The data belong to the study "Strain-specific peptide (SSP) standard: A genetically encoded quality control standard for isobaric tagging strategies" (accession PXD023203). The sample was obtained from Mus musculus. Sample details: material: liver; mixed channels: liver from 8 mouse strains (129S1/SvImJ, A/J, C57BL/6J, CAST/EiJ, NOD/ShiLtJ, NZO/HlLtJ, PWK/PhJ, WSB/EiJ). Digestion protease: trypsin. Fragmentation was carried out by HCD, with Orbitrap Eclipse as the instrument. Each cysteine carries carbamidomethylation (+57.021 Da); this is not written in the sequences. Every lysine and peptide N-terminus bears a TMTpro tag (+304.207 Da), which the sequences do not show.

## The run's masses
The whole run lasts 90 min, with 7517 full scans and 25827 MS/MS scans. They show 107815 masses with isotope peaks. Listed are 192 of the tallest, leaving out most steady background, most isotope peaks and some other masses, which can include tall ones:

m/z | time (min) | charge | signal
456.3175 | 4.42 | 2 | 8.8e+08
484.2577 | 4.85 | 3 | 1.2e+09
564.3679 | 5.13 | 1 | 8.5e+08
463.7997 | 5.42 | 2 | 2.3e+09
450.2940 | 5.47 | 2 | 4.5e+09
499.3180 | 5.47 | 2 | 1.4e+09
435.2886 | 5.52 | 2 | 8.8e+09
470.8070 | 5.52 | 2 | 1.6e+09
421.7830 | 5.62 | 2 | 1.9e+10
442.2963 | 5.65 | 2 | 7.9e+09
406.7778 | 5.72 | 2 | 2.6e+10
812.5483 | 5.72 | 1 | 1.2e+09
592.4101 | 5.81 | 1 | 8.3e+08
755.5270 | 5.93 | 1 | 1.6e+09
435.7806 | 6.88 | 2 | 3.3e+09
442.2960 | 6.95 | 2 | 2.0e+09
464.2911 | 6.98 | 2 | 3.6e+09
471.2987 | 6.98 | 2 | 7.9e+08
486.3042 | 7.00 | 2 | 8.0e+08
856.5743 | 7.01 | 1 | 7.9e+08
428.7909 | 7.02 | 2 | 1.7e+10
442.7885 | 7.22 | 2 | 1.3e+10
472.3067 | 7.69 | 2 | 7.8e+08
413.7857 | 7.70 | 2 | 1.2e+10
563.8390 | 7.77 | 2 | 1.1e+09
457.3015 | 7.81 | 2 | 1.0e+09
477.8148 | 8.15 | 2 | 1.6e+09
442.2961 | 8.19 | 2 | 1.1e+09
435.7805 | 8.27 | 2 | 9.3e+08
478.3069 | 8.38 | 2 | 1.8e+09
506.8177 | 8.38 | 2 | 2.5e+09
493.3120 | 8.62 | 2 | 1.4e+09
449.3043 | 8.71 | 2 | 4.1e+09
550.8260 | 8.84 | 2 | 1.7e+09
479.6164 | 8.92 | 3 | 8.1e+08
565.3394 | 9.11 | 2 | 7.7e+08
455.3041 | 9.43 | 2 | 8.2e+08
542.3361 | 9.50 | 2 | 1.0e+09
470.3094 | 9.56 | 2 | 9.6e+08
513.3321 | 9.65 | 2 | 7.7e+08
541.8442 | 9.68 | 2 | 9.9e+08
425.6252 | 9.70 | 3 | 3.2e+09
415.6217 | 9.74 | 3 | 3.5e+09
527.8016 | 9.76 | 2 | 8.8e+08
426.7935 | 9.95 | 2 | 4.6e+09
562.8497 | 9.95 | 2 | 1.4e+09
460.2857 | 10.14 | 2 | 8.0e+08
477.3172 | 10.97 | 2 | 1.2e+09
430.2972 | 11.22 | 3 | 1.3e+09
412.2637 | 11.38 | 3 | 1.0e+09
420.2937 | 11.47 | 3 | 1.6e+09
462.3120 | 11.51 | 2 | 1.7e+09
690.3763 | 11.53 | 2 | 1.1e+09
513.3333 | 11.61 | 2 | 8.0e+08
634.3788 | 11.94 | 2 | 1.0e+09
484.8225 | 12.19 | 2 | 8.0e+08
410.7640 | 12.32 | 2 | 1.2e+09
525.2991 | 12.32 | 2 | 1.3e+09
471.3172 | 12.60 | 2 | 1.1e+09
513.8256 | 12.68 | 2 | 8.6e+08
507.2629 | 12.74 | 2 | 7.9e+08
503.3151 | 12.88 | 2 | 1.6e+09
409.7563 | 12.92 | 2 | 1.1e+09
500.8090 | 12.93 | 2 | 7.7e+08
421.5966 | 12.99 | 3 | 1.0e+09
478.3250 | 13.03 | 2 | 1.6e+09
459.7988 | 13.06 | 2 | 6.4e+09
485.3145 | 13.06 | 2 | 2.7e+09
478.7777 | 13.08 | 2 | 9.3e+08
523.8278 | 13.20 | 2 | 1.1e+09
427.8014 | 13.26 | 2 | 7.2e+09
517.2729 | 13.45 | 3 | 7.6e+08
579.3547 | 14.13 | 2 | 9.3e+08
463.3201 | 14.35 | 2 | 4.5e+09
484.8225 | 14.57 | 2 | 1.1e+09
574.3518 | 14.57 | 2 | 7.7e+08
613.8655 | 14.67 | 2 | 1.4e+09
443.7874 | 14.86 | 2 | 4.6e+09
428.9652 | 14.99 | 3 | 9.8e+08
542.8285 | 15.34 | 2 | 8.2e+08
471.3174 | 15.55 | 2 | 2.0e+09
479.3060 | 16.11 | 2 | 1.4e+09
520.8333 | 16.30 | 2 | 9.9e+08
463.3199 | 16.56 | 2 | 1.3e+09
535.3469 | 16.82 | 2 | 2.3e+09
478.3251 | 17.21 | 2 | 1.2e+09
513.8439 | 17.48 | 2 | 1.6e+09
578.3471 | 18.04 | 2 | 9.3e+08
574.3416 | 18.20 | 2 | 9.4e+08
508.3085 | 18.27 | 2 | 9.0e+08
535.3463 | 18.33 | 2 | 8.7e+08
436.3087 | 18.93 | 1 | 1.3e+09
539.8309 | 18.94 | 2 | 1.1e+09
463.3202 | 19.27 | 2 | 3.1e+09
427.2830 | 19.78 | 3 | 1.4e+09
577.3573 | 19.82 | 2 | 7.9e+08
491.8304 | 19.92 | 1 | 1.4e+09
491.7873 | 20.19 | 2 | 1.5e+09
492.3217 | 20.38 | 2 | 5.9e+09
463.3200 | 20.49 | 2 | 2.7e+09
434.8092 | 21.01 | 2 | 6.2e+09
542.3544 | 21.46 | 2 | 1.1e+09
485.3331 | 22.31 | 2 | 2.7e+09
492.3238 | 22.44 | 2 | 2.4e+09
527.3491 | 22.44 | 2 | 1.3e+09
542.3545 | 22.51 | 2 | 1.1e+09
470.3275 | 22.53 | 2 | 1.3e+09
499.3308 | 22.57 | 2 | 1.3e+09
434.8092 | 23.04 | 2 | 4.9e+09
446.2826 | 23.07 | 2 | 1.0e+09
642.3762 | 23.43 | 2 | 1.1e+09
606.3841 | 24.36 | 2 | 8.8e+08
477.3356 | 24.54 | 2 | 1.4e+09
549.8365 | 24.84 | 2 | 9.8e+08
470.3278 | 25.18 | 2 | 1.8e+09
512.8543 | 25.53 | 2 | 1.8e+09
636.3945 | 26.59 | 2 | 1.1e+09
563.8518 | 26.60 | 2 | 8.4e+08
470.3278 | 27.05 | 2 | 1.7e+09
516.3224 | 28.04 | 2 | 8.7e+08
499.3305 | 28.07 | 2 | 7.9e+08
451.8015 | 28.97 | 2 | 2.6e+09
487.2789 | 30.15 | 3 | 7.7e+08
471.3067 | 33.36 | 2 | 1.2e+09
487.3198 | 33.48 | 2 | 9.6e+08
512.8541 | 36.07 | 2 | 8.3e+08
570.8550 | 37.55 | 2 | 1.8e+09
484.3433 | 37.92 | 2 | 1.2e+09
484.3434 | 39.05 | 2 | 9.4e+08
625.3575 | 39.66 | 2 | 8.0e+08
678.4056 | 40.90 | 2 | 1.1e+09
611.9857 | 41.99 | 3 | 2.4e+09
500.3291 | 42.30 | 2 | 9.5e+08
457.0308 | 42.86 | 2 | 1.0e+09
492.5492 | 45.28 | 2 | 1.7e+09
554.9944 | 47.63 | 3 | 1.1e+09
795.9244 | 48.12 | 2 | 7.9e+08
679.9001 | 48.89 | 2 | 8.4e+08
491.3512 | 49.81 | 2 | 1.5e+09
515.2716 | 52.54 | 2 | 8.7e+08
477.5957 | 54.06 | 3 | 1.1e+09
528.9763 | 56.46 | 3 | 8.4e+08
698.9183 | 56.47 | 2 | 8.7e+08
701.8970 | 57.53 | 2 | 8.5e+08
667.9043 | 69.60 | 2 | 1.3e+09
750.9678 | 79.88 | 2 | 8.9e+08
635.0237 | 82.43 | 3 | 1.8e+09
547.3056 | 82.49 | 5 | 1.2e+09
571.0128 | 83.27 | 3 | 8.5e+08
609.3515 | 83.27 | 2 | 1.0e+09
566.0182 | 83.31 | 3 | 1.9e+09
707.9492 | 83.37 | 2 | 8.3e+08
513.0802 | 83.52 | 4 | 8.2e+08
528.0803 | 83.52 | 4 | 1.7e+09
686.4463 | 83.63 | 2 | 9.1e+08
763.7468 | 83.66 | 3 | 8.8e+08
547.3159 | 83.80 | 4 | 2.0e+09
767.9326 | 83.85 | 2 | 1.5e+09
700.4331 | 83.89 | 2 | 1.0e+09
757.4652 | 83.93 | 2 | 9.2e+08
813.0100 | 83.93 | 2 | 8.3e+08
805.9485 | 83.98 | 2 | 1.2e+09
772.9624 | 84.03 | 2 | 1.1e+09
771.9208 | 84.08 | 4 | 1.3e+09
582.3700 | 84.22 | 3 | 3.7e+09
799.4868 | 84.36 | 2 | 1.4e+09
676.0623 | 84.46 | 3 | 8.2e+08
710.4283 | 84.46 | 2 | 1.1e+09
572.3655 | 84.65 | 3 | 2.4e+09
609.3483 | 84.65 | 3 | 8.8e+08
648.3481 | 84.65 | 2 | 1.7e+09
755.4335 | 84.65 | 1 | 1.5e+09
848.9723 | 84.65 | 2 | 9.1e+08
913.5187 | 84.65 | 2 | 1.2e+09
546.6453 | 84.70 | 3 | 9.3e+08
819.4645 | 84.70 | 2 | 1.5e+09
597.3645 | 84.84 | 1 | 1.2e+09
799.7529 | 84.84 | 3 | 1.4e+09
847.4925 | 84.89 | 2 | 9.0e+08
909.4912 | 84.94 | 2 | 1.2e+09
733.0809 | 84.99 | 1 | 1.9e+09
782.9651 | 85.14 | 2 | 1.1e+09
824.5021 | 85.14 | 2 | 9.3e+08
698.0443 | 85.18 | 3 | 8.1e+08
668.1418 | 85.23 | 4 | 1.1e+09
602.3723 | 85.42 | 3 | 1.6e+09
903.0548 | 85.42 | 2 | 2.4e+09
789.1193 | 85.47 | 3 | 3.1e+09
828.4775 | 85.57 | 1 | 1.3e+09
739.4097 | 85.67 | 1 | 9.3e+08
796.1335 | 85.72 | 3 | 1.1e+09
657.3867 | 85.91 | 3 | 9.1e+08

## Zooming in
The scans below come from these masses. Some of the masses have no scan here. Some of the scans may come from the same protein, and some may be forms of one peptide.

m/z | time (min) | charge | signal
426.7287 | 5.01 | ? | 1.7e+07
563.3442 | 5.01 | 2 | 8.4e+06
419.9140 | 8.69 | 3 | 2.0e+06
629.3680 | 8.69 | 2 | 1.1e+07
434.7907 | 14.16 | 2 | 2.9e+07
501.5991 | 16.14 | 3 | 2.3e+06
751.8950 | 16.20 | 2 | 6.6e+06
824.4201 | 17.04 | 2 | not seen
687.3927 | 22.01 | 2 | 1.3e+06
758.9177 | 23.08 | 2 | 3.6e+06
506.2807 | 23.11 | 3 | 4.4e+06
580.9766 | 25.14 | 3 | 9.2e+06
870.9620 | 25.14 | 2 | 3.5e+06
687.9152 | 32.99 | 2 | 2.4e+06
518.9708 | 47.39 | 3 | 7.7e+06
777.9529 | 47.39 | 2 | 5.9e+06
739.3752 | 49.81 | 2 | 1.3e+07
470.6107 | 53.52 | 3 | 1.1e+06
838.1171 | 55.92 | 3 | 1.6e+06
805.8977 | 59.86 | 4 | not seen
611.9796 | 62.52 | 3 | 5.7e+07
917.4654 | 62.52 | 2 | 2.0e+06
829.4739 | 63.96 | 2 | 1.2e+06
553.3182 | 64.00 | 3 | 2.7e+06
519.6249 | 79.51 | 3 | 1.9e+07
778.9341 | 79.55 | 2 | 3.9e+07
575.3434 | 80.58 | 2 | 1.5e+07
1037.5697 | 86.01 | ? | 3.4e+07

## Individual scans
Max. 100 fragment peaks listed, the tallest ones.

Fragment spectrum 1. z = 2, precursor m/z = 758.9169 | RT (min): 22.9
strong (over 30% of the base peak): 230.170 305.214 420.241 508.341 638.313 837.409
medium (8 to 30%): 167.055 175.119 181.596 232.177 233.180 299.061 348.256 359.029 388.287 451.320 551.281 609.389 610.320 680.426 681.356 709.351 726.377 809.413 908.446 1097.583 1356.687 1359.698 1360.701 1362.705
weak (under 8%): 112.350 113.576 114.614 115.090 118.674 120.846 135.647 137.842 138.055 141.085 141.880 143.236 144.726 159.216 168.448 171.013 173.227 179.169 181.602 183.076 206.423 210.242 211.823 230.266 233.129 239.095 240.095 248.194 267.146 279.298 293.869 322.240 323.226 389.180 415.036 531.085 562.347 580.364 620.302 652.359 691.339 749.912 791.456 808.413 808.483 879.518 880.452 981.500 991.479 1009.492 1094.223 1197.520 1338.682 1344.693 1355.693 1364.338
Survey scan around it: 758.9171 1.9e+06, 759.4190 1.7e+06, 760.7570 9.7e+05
Putative peptide: DMSAQATGK
How sure: confident
Peak annotations:
m/z 451.320: y1
m/z 508.341: y2
m/z 609.389: y3
m/z 680.426: y4
m/z 808.483: y5
m/z 879.518: y6
m/z 420.241: b1
m/z 551.281: b2
m/z 638.313: b3
m/z 709.351: b4
m/z 837.409: b5
m/z 908.446: b6
m/z 1009.492: b7
m/z 791.456: y5-17
m/z 620.302: b3-18
m/z 691.339: b4-18
m/z 991.479: b7-18
m/z 610.320: a3
m/z 681.356: a4
m/z 809.413: a5
m/z 880.452: a6
m/z 981.500: a7
m/z 749.912: parent-18^2+
m/z 305.214: intact tag

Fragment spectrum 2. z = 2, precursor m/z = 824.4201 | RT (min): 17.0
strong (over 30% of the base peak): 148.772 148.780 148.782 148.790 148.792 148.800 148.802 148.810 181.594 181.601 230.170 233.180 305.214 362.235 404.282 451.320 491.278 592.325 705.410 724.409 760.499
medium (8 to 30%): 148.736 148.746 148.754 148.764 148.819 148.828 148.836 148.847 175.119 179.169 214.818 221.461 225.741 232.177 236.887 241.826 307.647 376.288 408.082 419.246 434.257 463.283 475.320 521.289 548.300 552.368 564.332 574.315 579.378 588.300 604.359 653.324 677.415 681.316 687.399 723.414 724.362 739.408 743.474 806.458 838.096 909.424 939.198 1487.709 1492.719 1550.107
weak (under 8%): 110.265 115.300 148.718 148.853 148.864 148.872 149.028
Putative peptide: ESCVECQK
How sure: fairly confident
Peak annotations:
m/z 451.320: y1
m/z 579.378: y2
m/z 739.408: y3
m/z 434.257: b1
m/z 521.289: b2
m/z 681.316: b3
m/z 909.424: b5
m/z 653.324: a3
m/z 305.214: intact tag

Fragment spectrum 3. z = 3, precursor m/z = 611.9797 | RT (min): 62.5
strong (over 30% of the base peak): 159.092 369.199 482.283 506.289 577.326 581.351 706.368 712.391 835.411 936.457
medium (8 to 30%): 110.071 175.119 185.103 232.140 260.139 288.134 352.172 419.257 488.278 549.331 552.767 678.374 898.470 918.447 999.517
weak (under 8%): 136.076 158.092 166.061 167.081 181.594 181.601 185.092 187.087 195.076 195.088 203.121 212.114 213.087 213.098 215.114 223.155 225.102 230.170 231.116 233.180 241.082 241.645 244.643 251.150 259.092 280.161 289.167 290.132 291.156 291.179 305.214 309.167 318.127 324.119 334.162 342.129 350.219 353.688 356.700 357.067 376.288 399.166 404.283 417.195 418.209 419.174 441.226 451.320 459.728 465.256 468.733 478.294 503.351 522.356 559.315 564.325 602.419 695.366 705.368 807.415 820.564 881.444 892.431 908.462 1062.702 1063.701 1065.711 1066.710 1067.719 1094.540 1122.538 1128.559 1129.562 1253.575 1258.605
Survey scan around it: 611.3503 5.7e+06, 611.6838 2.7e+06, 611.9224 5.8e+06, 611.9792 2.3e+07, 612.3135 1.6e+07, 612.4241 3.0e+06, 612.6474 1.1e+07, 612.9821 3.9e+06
Putative peptide: NSAEETWMVIHGR
How sure: confident
Peak annotations:
m/z 175.119: y1
m/z 232.140: y2
m/z 369.199: y3
m/z 185.103: y3^2+
m/z 482.283: y4
m/z 241.645: y4^2+
m/z 581.351: y5
m/z 291.179: y5^2+
m/z 712.391: y6
m/z 356.700: y6^2+
m/z 898.470: y7
m/z 999.517: y8
m/z 1128.559: y9
m/z 419.257: b1
m/z 506.289: b2
m/z 577.326: b3
m/z 706.368: b4
m/z 835.411: b5
m/z 936.457: b6
m/z 1122.538: b7
m/z 1253.575: b8
m/z 158.092: y1-17
m/z 215.114: y2-17
m/z 352.172: y3-17
m/z 465.256: y4-17
m/z 564.325: y5-17
m/z 695.366: y6-17
m/z 881.444: y7-17
m/z 441.226: y7-17^2+
m/z 488.278: b2-18
m/z 559.315: b3-18
m/z 918.447: b6-18
m/z 478.294: a2
m/z 549.331: a3
m/z 678.374: a4
m/z 807.415: a5
m/z 908.462: a6
m/z 1094.540: a7
m/z 195.088: int(HG)
m/z 203.121: int(MV-28)
m/z 223.155: int(IH-28)
m/z 231.116: int(MV)
m/z 241.082: int(EE-18)
m/z 251.150: int(IH)
m/z 259.092: int(EE)
m/z 260.139: int(TW-28)
m/z 288.134: int(TW)
m/z 290.132: int(WM-28)
m/z 318.127: int(WM)
m/z 350.219: int(VIH)
m/z 417.195: int(WMV)
m/z 419.174: int(TWM)
m/z 110.071: immonium H
m/z 159.092: immonium W
m/z 305.214: intact tag
m/z 1129.562: y9 iso1

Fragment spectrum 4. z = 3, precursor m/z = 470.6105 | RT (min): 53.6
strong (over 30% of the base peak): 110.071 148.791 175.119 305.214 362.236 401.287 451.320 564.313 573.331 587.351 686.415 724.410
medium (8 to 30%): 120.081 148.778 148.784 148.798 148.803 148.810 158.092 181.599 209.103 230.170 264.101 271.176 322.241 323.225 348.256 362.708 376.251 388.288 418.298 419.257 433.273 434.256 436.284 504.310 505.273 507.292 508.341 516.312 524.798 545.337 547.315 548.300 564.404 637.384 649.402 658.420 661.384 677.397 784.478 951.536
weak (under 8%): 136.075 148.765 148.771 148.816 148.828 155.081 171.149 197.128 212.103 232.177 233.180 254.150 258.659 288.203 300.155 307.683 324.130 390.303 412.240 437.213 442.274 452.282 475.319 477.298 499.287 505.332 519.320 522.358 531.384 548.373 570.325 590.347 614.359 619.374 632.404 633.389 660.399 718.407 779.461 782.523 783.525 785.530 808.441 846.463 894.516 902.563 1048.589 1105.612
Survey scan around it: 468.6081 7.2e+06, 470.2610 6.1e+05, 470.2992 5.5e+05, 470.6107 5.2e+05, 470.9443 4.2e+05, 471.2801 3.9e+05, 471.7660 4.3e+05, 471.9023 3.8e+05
Putative peptide: GPGGLHADLLR
How sure: confident
Peak annotations:
m/z 175.119: y1
m/z 288.203: y2
m/z 401.287: y3
m/z 258.659: y4^2+
m/z 587.351: y5
m/z 724.410: y6
m/z 362.708: y6^2+
m/z 951.536: y9
m/z 1048.589: y10
m/z 524.798: y10^2+
m/z 362.236: b1
m/z 516.312: b3
m/z 573.331: b4
m/z 686.415: b5
m/z 412.240: b6^2+
m/z 894.516: b7
m/z 505.273: b8^2+
m/z 158.092: y1-17
m/z 271.176: y2-17
m/z 499.287: y4-17
m/z 570.325: y5-17
m/z 545.337: a4
m/z 658.420: a5
m/z 212.103: int(PGG)
m/z 300.155: int(ADL)
m/z 324.130: int(HAD)
m/z 437.213: int(LHAD)
m/z 110.071: immonium H
m/z 305.214: intact tag

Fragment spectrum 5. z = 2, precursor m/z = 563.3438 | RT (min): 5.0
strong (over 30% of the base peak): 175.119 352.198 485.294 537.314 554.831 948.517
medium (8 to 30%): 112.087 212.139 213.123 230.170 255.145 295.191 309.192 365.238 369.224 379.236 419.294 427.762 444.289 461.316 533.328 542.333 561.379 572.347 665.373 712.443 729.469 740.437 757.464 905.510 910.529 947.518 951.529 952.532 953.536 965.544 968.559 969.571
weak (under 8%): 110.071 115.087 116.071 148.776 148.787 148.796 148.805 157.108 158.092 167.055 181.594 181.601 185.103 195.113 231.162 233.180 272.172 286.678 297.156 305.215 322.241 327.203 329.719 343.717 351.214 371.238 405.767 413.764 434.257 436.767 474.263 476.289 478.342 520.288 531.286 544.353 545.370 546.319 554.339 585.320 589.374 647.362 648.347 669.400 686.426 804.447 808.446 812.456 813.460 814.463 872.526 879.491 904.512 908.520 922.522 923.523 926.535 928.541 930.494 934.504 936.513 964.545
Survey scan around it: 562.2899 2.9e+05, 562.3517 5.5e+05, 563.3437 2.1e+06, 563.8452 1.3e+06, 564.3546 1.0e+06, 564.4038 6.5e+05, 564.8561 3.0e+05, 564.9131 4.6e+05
Putative peptide: RQPAPPR
How sure: confident
Peak annotations:
m/z 175.119: y1
m/z 272.172: y2
m/z 369.224: y3
m/z 537.314: y5
m/z 665.373: y6
m/z 461.316: b1
m/z 589.374: b2
m/z 686.426: b3
m/z 757.464: b4
m/z 379.236: b4^2+
m/z 427.762: b5^2+
m/z 476.289: b6^2+
m/z 157.108: y1-18
m/z 158.092: y1-17
m/z 255.145: y2-17
m/z 351.214: y3-18
m/z 352.198: y3-17
m/z 520.288: y5-17
m/z 648.347: y6-17
m/z 572.347: b2-17
m/z 669.400: b3-17
m/z 740.437: b4-17
m/z 561.379: a2
m/z 729.469: a4
m/z 554.339: parent-18^2+
m/z 554.831: parent-17^2+
m/z 195.113: int(PP)
m/z 297.156: int(QPA)
m/z 112.087: immonium R-17
m/z 305.215: intact tag

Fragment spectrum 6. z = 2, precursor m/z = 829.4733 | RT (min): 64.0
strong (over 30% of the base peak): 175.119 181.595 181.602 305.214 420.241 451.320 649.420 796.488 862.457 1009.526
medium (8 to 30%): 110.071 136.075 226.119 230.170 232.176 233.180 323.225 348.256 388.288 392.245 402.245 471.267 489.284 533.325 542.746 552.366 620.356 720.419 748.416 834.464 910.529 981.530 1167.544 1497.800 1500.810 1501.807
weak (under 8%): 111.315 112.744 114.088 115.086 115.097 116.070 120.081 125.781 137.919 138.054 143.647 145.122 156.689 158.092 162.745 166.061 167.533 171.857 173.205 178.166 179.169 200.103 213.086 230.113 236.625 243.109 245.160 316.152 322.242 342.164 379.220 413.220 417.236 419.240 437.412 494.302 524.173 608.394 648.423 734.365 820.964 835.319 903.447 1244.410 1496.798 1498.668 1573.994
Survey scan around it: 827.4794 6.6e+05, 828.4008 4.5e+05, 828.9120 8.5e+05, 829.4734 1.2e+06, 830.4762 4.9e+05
Putative peptide: DISQNFPTK
How sure: confident
Peak annotations:
m/z 451.320: y1
m/z 552.366: y2
m/z 649.420: y3
m/z 796.488: y4
m/z 910.529: y5
m/z 420.241: b1
m/z 533.325: b2
m/z 620.356: b3
m/z 748.416: b4
m/z 862.457: b5
m/z 1009.526: b6
m/z 392.245: a1
m/z 720.419: a4
m/z 834.464: a5
m/z 981.530: a6
m/z 820.964: parent-17^2+
m/z 243.109: int(QN)
m/z 120.081: immonium F
m/z 305.214: intact tag

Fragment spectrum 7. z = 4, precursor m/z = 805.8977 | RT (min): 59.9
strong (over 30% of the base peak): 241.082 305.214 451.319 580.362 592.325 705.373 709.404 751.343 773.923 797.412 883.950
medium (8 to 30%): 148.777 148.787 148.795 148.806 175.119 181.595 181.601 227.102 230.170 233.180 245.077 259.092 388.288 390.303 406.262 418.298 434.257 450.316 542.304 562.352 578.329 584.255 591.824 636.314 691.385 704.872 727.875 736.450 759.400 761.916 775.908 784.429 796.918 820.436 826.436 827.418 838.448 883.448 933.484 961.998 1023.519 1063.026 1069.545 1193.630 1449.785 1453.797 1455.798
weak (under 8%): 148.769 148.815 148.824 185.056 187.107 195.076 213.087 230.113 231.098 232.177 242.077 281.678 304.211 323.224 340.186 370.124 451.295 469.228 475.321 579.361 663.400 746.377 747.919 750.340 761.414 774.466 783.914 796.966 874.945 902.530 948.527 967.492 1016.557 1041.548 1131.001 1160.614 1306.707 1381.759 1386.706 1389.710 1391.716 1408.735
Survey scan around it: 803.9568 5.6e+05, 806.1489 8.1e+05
Putative peptide: ESDDKPEIEDVGSDEEEEEK
How sure: confident
Peak annotations:
m/z 451.319: y1
m/z 580.362: y2
m/z 709.404: y3
m/z 838.448: y4
m/z 967.492: y5
m/z 434.257: b1
m/z 636.314: b3
m/z 751.343: b4
m/z 592.325: b5^2+
m/z 705.373: b7^2+
m/z 761.916: b8^2+
m/z 826.436: b9^2+
m/z 883.950: b10^2+
m/z 933.484: b11^2+
m/z 961.998: b12^2+
m/z 1063.026: b14^2+
m/z 562.352: y2-18
m/z 281.678: y2-18^2+
m/z 820.436: y4-18
m/z 874.945: b10-18^2+
m/z 406.262: a1
m/z 227.102: int(PE)
m/z 231.098: int(EE-28)
m/z 241.082: int(EE-18)
m/z 245.077: int(ED)
m/z 259.092: int(EE)
m/z 340.186: int(PEI)
m/z 469.228: int(PEIE)
m/z 584.255: int(PEIED)
m/z 305.214: intact tag

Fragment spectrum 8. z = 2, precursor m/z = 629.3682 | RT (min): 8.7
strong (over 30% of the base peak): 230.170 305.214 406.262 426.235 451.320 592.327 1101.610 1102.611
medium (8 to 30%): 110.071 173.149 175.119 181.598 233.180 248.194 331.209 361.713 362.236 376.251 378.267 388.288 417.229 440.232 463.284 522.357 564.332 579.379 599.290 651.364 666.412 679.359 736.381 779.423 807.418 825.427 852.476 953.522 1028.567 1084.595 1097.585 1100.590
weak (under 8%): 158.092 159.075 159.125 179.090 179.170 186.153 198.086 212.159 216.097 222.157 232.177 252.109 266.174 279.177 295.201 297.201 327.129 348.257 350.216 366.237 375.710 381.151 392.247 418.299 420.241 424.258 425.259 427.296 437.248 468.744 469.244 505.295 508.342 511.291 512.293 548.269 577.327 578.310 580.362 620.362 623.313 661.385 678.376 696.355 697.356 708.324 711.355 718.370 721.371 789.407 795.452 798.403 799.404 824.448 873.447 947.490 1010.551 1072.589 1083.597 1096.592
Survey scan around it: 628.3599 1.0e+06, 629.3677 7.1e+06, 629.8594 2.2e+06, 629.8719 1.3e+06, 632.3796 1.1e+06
Putative peptide: TGESGAK
How sure: confident
Peak annotations:
m/z 451.320: y1
m/z 522.357: y2
m/z 579.379: y3
m/z 666.412: y4
m/z 795.452: y5
m/z 852.476: y6
m/z 406.262: b1
m/z 463.284: b2
m/z 592.327: b3
m/z 679.359: b4
m/z 736.381: b5
m/z 807.418: b6
m/z 718.370: b5-18
m/z 789.407: b6-18
m/z 378.267: a1
m/z 564.332: a3
m/z 651.364: a4
m/z 779.423: a6
m/z 620.362: parent-18^2+
m/z 198.086: int(SGA-18)
m/z 216.097: int(SGA)
m/z 305.214: intact tag

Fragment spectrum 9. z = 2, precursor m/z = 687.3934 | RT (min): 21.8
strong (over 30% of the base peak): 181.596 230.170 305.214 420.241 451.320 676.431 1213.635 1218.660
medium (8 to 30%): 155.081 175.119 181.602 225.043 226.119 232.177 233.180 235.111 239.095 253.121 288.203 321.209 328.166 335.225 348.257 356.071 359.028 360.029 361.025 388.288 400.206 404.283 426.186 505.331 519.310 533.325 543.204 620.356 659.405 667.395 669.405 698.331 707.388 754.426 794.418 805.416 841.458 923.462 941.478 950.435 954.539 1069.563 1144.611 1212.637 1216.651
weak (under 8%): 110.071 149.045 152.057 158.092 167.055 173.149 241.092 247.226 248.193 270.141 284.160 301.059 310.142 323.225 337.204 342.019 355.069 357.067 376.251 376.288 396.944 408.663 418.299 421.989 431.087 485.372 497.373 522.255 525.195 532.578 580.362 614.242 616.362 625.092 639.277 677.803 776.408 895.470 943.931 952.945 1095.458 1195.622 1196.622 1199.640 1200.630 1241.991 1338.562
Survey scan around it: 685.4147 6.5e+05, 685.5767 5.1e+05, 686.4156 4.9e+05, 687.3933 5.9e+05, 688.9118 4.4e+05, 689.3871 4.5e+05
Putative peptide: DLSSSEK
How sure: confident
Peak annotations:
m/z 451.320: y1
m/z 580.362: y2
m/z 667.395: y3
m/z 754.426: y4
m/z 841.458: y5
m/z 954.539: y6
m/z 420.241: b1
m/z 533.325: b2
m/z 620.356: b3
m/z 707.388: b4
m/z 794.418: b5
m/z 923.462: b6
m/z 776.408: b5-18
m/z 505.331: a2
m/z 895.470: a6
m/z 305.214: intact tag

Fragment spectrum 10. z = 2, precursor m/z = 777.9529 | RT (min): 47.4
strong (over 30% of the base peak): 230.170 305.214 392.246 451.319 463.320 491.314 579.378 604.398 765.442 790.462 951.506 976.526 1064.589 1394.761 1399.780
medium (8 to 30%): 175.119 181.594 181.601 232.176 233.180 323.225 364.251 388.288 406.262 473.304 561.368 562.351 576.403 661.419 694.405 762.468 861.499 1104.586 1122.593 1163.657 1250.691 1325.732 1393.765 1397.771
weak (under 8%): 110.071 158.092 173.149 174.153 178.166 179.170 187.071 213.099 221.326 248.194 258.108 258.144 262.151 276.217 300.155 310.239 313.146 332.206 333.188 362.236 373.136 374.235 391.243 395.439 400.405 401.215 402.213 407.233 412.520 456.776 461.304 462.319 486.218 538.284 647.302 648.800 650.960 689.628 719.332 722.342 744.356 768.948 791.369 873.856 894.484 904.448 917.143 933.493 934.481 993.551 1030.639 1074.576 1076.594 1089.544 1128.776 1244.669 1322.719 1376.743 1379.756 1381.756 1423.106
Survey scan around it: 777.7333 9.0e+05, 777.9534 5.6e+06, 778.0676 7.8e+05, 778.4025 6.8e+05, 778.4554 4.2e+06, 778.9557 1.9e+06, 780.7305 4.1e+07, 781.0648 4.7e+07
Putative peptide: SVLGEADQK
How sure: confident
Peak annotations:
m/z 451.319: y1
m/z 579.378: y2
m/z 694.405: y3
m/z 765.442: y4
m/z 894.484: y5
m/z 951.506: y6
m/z 1064.589: y7
m/z 1163.657: y8
m/z 392.246: b1
m/z 491.314: b2
m/z 604.398: b3
m/z 661.419: b4
m/z 790.462: b5
m/z 861.499: b6
m/z 976.526: b7
m/z 1104.586: b8
m/z 561.368: y2-18
m/z 562.351: y2-17
m/z 933.493: y6-18
m/z 934.481: y6-17
m/z 473.304: b2-18
m/z 364.251: a1
m/z 463.320: a2
m/z 576.403: a3
m/z 762.468: a5
m/z 1076.594: a8
m/z 768.948: parent-18^2+
m/z 187.071: int(GE)
m/z 258.108: int(GEA)
m/z 300.155: int(LGE)
m/z 373.136: int(GEAD)
m/z 305.214: intact tag

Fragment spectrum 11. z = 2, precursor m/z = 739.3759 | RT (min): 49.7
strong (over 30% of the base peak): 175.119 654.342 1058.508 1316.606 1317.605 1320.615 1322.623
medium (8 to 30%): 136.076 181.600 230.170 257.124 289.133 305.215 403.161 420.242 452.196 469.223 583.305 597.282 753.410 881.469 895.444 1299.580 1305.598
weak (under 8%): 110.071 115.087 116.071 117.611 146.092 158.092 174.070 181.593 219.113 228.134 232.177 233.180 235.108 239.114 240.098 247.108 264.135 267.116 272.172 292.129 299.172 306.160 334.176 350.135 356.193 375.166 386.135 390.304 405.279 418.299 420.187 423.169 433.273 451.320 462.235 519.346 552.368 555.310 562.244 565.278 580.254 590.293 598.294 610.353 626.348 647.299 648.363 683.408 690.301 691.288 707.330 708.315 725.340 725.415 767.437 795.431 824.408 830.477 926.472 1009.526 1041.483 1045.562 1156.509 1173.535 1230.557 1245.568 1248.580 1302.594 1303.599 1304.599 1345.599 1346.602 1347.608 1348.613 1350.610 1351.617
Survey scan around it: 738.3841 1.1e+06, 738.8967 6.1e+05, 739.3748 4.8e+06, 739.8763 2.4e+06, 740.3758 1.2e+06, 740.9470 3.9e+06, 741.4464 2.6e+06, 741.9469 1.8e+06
Putative peptide: DYAVQQYMR
How sure: confident
Peak annotations:
m/z 175.119: y1
m/z 306.160: y2
m/z 469.223: y3
m/z 597.282: y4
m/z 725.340: y5
m/z 824.408: y6
m/z 895.444: y7
m/z 1058.508: y8
m/z 420.242: b1
m/z 583.305: b2
m/z 654.342: b3
m/z 753.410: b4
m/z 881.469: b5
m/z 1009.526: b6
m/z 158.092: y1-17
m/z 289.133: y2-17
m/z 452.196: y3-17
m/z 580.254: y4-17
m/z 708.315: y5-17
m/z 1041.483: y8-17
m/z 555.310: a2
m/z 626.348: a3
m/z 725.415: a4
m/z 228.134: int(VQ)
m/z 235.108: int(YA)
m/z 257.124: int(QQ)
m/z 264.135: int(QY-28)
m/z 292.129: int(QY)
m/z 299.172: int(AVQ)
m/z 334.176: int(YAV)
m/z 356.193: int(VQQ)
m/z 420.187: int(QQY)
m/z 423.169: int(QYM)
m/z 462.235: int(YAVQ)
m/z 136.076: immonium Y
m/z 305.215: intact tag

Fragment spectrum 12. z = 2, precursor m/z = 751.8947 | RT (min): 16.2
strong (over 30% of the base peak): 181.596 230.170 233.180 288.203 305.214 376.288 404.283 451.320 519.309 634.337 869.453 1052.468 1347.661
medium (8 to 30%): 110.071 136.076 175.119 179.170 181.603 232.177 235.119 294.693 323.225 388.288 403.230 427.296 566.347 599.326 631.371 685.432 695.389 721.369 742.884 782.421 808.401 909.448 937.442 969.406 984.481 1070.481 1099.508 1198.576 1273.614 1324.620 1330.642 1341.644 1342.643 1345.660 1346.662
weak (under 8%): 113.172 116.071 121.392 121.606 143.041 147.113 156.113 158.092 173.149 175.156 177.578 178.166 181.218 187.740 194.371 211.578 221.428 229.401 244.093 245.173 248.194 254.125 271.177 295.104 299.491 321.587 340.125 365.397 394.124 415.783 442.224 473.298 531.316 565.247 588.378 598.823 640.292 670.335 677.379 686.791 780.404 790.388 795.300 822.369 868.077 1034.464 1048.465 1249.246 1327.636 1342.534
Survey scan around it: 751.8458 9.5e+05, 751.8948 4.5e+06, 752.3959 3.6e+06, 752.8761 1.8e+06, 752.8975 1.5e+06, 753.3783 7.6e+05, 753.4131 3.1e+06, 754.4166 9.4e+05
Putative peptide: VDDSSEDK
How sure: confident
Peak annotations:
m/z 451.320: y1
m/z 566.347: y2
m/z 695.389: y3
m/z 782.421: y4
m/z 869.453: y5
m/z 984.481: y6
m/z 1099.508: y7
m/z 404.283: b1
m/z 519.309: b2
m/z 634.337: b3
m/z 721.369: b4
m/z 808.401: b5
m/z 937.442: b6
m/z 1052.468: b7
m/z 677.379: y3-18
m/z 790.388: b5-18
m/z 1034.464: b7-18
m/z 376.288: a1
m/z 780.404: a5
m/z 909.448: a6
m/z 742.884: parent-18^2+
m/z 305.214: intact tag

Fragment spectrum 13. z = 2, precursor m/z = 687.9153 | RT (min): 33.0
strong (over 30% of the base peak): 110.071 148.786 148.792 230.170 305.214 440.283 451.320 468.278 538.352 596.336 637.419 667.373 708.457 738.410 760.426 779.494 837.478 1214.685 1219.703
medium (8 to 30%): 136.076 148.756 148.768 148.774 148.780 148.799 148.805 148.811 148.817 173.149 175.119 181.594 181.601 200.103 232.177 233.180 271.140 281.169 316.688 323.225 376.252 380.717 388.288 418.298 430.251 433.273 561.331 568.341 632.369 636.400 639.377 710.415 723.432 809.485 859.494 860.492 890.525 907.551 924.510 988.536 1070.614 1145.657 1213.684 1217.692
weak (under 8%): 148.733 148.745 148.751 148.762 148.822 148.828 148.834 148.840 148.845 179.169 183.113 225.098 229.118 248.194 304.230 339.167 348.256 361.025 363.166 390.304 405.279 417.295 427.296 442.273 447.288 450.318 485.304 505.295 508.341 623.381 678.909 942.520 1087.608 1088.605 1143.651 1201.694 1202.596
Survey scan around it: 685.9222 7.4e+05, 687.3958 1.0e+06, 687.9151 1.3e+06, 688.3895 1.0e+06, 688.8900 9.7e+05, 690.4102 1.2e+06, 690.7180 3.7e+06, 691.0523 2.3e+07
Putative peptide: YQAAVSK
How sure: confident
Peak annotations:
m/z 451.320: y1
m/z 538.352: y2
m/z 637.419: y3
m/z 708.457: y4
m/z 779.494: y5
m/z 907.551: y6
m/z 468.278: b1
m/z 596.336: b2
m/z 667.373: b3
m/z 738.410: b4
m/z 837.478: b5
m/z 924.510: b6
m/z 890.525: y6-17
m/z 440.283: a1
m/z 568.341: a2
m/z 639.377: a3
m/z 710.415: a4
m/z 809.485: a5
m/z 678.909: parent-18^2+
m/z 200.103: int(QA)
m/z 271.140: int(QAA)
m/z 136.076: immonium Y
m/z 305.214: intact tag

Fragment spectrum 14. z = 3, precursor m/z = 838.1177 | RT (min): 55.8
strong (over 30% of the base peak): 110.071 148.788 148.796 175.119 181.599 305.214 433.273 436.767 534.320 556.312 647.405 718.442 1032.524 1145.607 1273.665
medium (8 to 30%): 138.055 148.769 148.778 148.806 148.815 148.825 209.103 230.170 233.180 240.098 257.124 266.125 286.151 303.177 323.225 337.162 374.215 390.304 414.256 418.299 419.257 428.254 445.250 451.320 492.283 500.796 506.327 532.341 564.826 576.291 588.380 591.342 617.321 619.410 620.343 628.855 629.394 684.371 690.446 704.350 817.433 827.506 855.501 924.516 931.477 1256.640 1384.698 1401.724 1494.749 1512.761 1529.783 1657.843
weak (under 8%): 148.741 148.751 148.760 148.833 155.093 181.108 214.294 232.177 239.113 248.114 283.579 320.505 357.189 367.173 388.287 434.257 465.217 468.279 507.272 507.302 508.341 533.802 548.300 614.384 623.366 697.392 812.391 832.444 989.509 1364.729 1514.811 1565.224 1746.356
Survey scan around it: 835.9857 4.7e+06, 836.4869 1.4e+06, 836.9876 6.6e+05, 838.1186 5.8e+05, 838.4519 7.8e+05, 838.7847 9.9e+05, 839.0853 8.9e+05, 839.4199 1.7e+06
Putative peptide: QTIAHQQQQLTNLQMAAQR
How sure: confident
Peak annotations:
m/z 175.119: y1
m/z 303.177: y2
m/z 374.215: y3
m/z 445.250: y4
m/z 576.291: y5
m/z 704.350: y6
m/z 817.433: y7
m/z 931.477: y8
m/z 1032.524: y9
m/z 1145.607: y10
m/z 1273.665: y11
m/z 1401.724: y12
m/z 1529.783: y13
m/z 1657.843: y14
m/z 433.273: b1
m/z 534.320: b2
m/z 647.405: b3
m/z 718.442: b4
m/z 855.501: b5
m/z 428.254: b5^2+
m/z 492.283: b6^2+
m/z 556.312: b7^2+
m/z 620.343: b8^2+
m/z 684.371: b9^2+
m/z 286.151: y2-17
m/z 357.189: y3-17
m/z 1256.640: y11-17
m/z 1384.698: y12-17
m/z 1512.761: y13-17
m/z 629.394: b3-18
m/z 506.327: a2
m/z 619.410: a3
m/z 690.446: a4
m/z 827.506: a5
m/z 832.444: parent-17^3+
m/z 181.108: int(AH-28)
m/z 209.103: int(AH)
m/z 257.124: int(QQ)
m/z 266.125: int(HQ)
m/z 337.162: int(AHQ)
m/z 465.217: int(AHQQ)
m/z 110.071: immonium H
m/z 305.214: intact tag

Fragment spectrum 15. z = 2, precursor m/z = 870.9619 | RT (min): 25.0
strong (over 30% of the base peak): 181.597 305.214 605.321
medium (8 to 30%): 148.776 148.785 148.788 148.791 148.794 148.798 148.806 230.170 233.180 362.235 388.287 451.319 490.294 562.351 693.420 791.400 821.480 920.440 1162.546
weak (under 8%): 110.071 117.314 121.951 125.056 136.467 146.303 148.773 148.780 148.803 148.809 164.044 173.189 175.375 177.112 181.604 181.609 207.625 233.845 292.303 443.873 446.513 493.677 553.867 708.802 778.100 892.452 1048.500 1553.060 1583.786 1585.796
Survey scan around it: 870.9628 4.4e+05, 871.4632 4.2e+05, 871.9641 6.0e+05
Putative peptide: GQDWEQNQK
How sure: confident
Peak annotations:
m/z 451.319: y1
m/z 693.420: y3
m/z 821.480: y4
m/z 362.235: b1
m/z 490.294: b2
m/z 605.321: b3
m/z 791.400: b4
m/z 920.440: b5
m/z 1048.500: b6
m/z 1162.546: b7
m/z 562.351: y2-17
m/z 892.452: a5
m/z 305.214: intact tag

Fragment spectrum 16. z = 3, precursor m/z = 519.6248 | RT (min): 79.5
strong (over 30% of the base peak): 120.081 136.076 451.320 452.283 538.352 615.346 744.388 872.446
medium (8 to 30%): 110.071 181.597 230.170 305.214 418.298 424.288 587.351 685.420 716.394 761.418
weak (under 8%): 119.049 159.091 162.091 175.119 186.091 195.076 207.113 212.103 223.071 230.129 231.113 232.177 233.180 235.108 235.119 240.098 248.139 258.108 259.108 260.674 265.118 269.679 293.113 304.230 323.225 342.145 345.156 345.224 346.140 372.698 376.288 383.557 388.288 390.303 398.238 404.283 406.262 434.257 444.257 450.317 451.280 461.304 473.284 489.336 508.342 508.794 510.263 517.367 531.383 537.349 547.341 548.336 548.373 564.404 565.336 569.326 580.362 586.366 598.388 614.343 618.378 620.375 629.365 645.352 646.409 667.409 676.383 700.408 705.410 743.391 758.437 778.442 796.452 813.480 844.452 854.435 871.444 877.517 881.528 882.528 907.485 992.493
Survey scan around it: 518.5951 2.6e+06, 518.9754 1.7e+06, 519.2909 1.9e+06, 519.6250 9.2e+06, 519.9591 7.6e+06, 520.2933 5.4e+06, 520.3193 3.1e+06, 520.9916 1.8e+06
Putative peptide: FYEQFSK
How sure: confident
Peak annotations:
m/z 451.320: y1
m/z 538.352: y2
m/z 269.679: y2^2+
m/z 685.420: y3
m/z 813.480: y4
m/z 452.283: b1
m/z 615.346: b2
m/z 744.388: b3
m/z 872.446: b4
m/z 260.674: y2-18^2+
m/z 667.409: y3-18
m/z 796.452: y4-17
m/z 398.238: y4-18^2+
m/z 854.435: b4-18
m/z 424.288: a1
m/z 587.351: a2
m/z 716.394: a3
m/z 844.452: a4
m/z 207.113: int(FS-28)
m/z 235.108: int(FS)
m/z 240.098: int(EQ-18)
m/z 258.108: int(EQ)
m/z 265.118: int(YE-28)
m/z 293.113: int(YE)
m/z 120.081: immonium F
m/z 136.076: immonium Y
m/z 305.214: intact tag

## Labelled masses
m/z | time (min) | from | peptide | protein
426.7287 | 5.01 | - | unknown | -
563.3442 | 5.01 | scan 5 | RQPAPPR | Rpl21
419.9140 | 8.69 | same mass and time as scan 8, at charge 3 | TGESGAK | a variant or close relative of Acad8
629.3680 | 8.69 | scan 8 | TGESGAK | a variant or close relative of Acad8
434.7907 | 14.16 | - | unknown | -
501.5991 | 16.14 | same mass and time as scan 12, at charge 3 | VDDSSEDK | Aars1
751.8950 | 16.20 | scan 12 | VDDSSEDK | Aars1
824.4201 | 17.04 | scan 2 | ESCVECQK | Lima1
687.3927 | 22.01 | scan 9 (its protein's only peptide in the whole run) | DLSSSEK | Dctn1 (rests on one peptide)
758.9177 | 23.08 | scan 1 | DMSAQATGK | Aars1
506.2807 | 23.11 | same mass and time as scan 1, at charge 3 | DMSAQATGK | Aars1
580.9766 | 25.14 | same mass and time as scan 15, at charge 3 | GQDWEQNQK | Nit1
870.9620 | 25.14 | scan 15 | GQDWEQNQK | Nit1
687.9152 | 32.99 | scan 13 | YQAAVSK | Lima1
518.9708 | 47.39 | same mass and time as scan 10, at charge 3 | SVLGEADQK | Aars1
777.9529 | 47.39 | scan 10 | SVLGEADQK | Aars1
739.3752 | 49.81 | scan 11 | DYAVQQYMR | Acad8
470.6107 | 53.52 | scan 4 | GPGGLHADLLR | Aldh5a1
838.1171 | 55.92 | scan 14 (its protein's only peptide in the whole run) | QTIAHQQQQLTNLQMAAQR | Puf60 (rests on one peptide)
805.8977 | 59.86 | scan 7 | ESDDKPEIEDVGSDEEEEEK | Hsp90aa1
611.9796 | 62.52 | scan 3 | NSAEETWMVIHGR | Cyb5b
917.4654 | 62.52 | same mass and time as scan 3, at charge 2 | NSAEETWMVIHGR | Cyb5b
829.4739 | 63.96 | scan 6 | DISQNFPTK | Uggt1
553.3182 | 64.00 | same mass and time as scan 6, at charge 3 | DISQNFPTK | Uggt1
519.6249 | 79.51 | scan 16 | FYEQFSK | Hsp90aa1
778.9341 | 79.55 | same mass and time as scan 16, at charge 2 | FYEQFSK | Hsp90aa1
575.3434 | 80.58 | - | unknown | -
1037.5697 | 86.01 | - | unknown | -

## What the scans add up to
- Scans 1, 10 and 12: 3 peptides of Alanine--tRNA ligase, cytoplasmic (Aars1, Q8BGQ7). These scans cover residues 551-558, 617-625 and 935-943 of its 968 residues.
- Scans 2 and 13: 2 peptides of LIM domain and actin-binding protein 1 (Lima1, Q9ERG0). These scans cover residues 274-280 and 386-393 of its 753 residues.
- Scans 7 and 16: 2 peptides of Heat shock protein HSP 90-alpha (Hsp90aa1, P07901). These scans cover residues 251-270 and 438-444 of its 733 residues.
- Scans 8 and 11: 2 peptides of Isobutyryl-CoA dehydrogenase, mitochondrial (Acad8, Q9D7B6) or of its close relatives.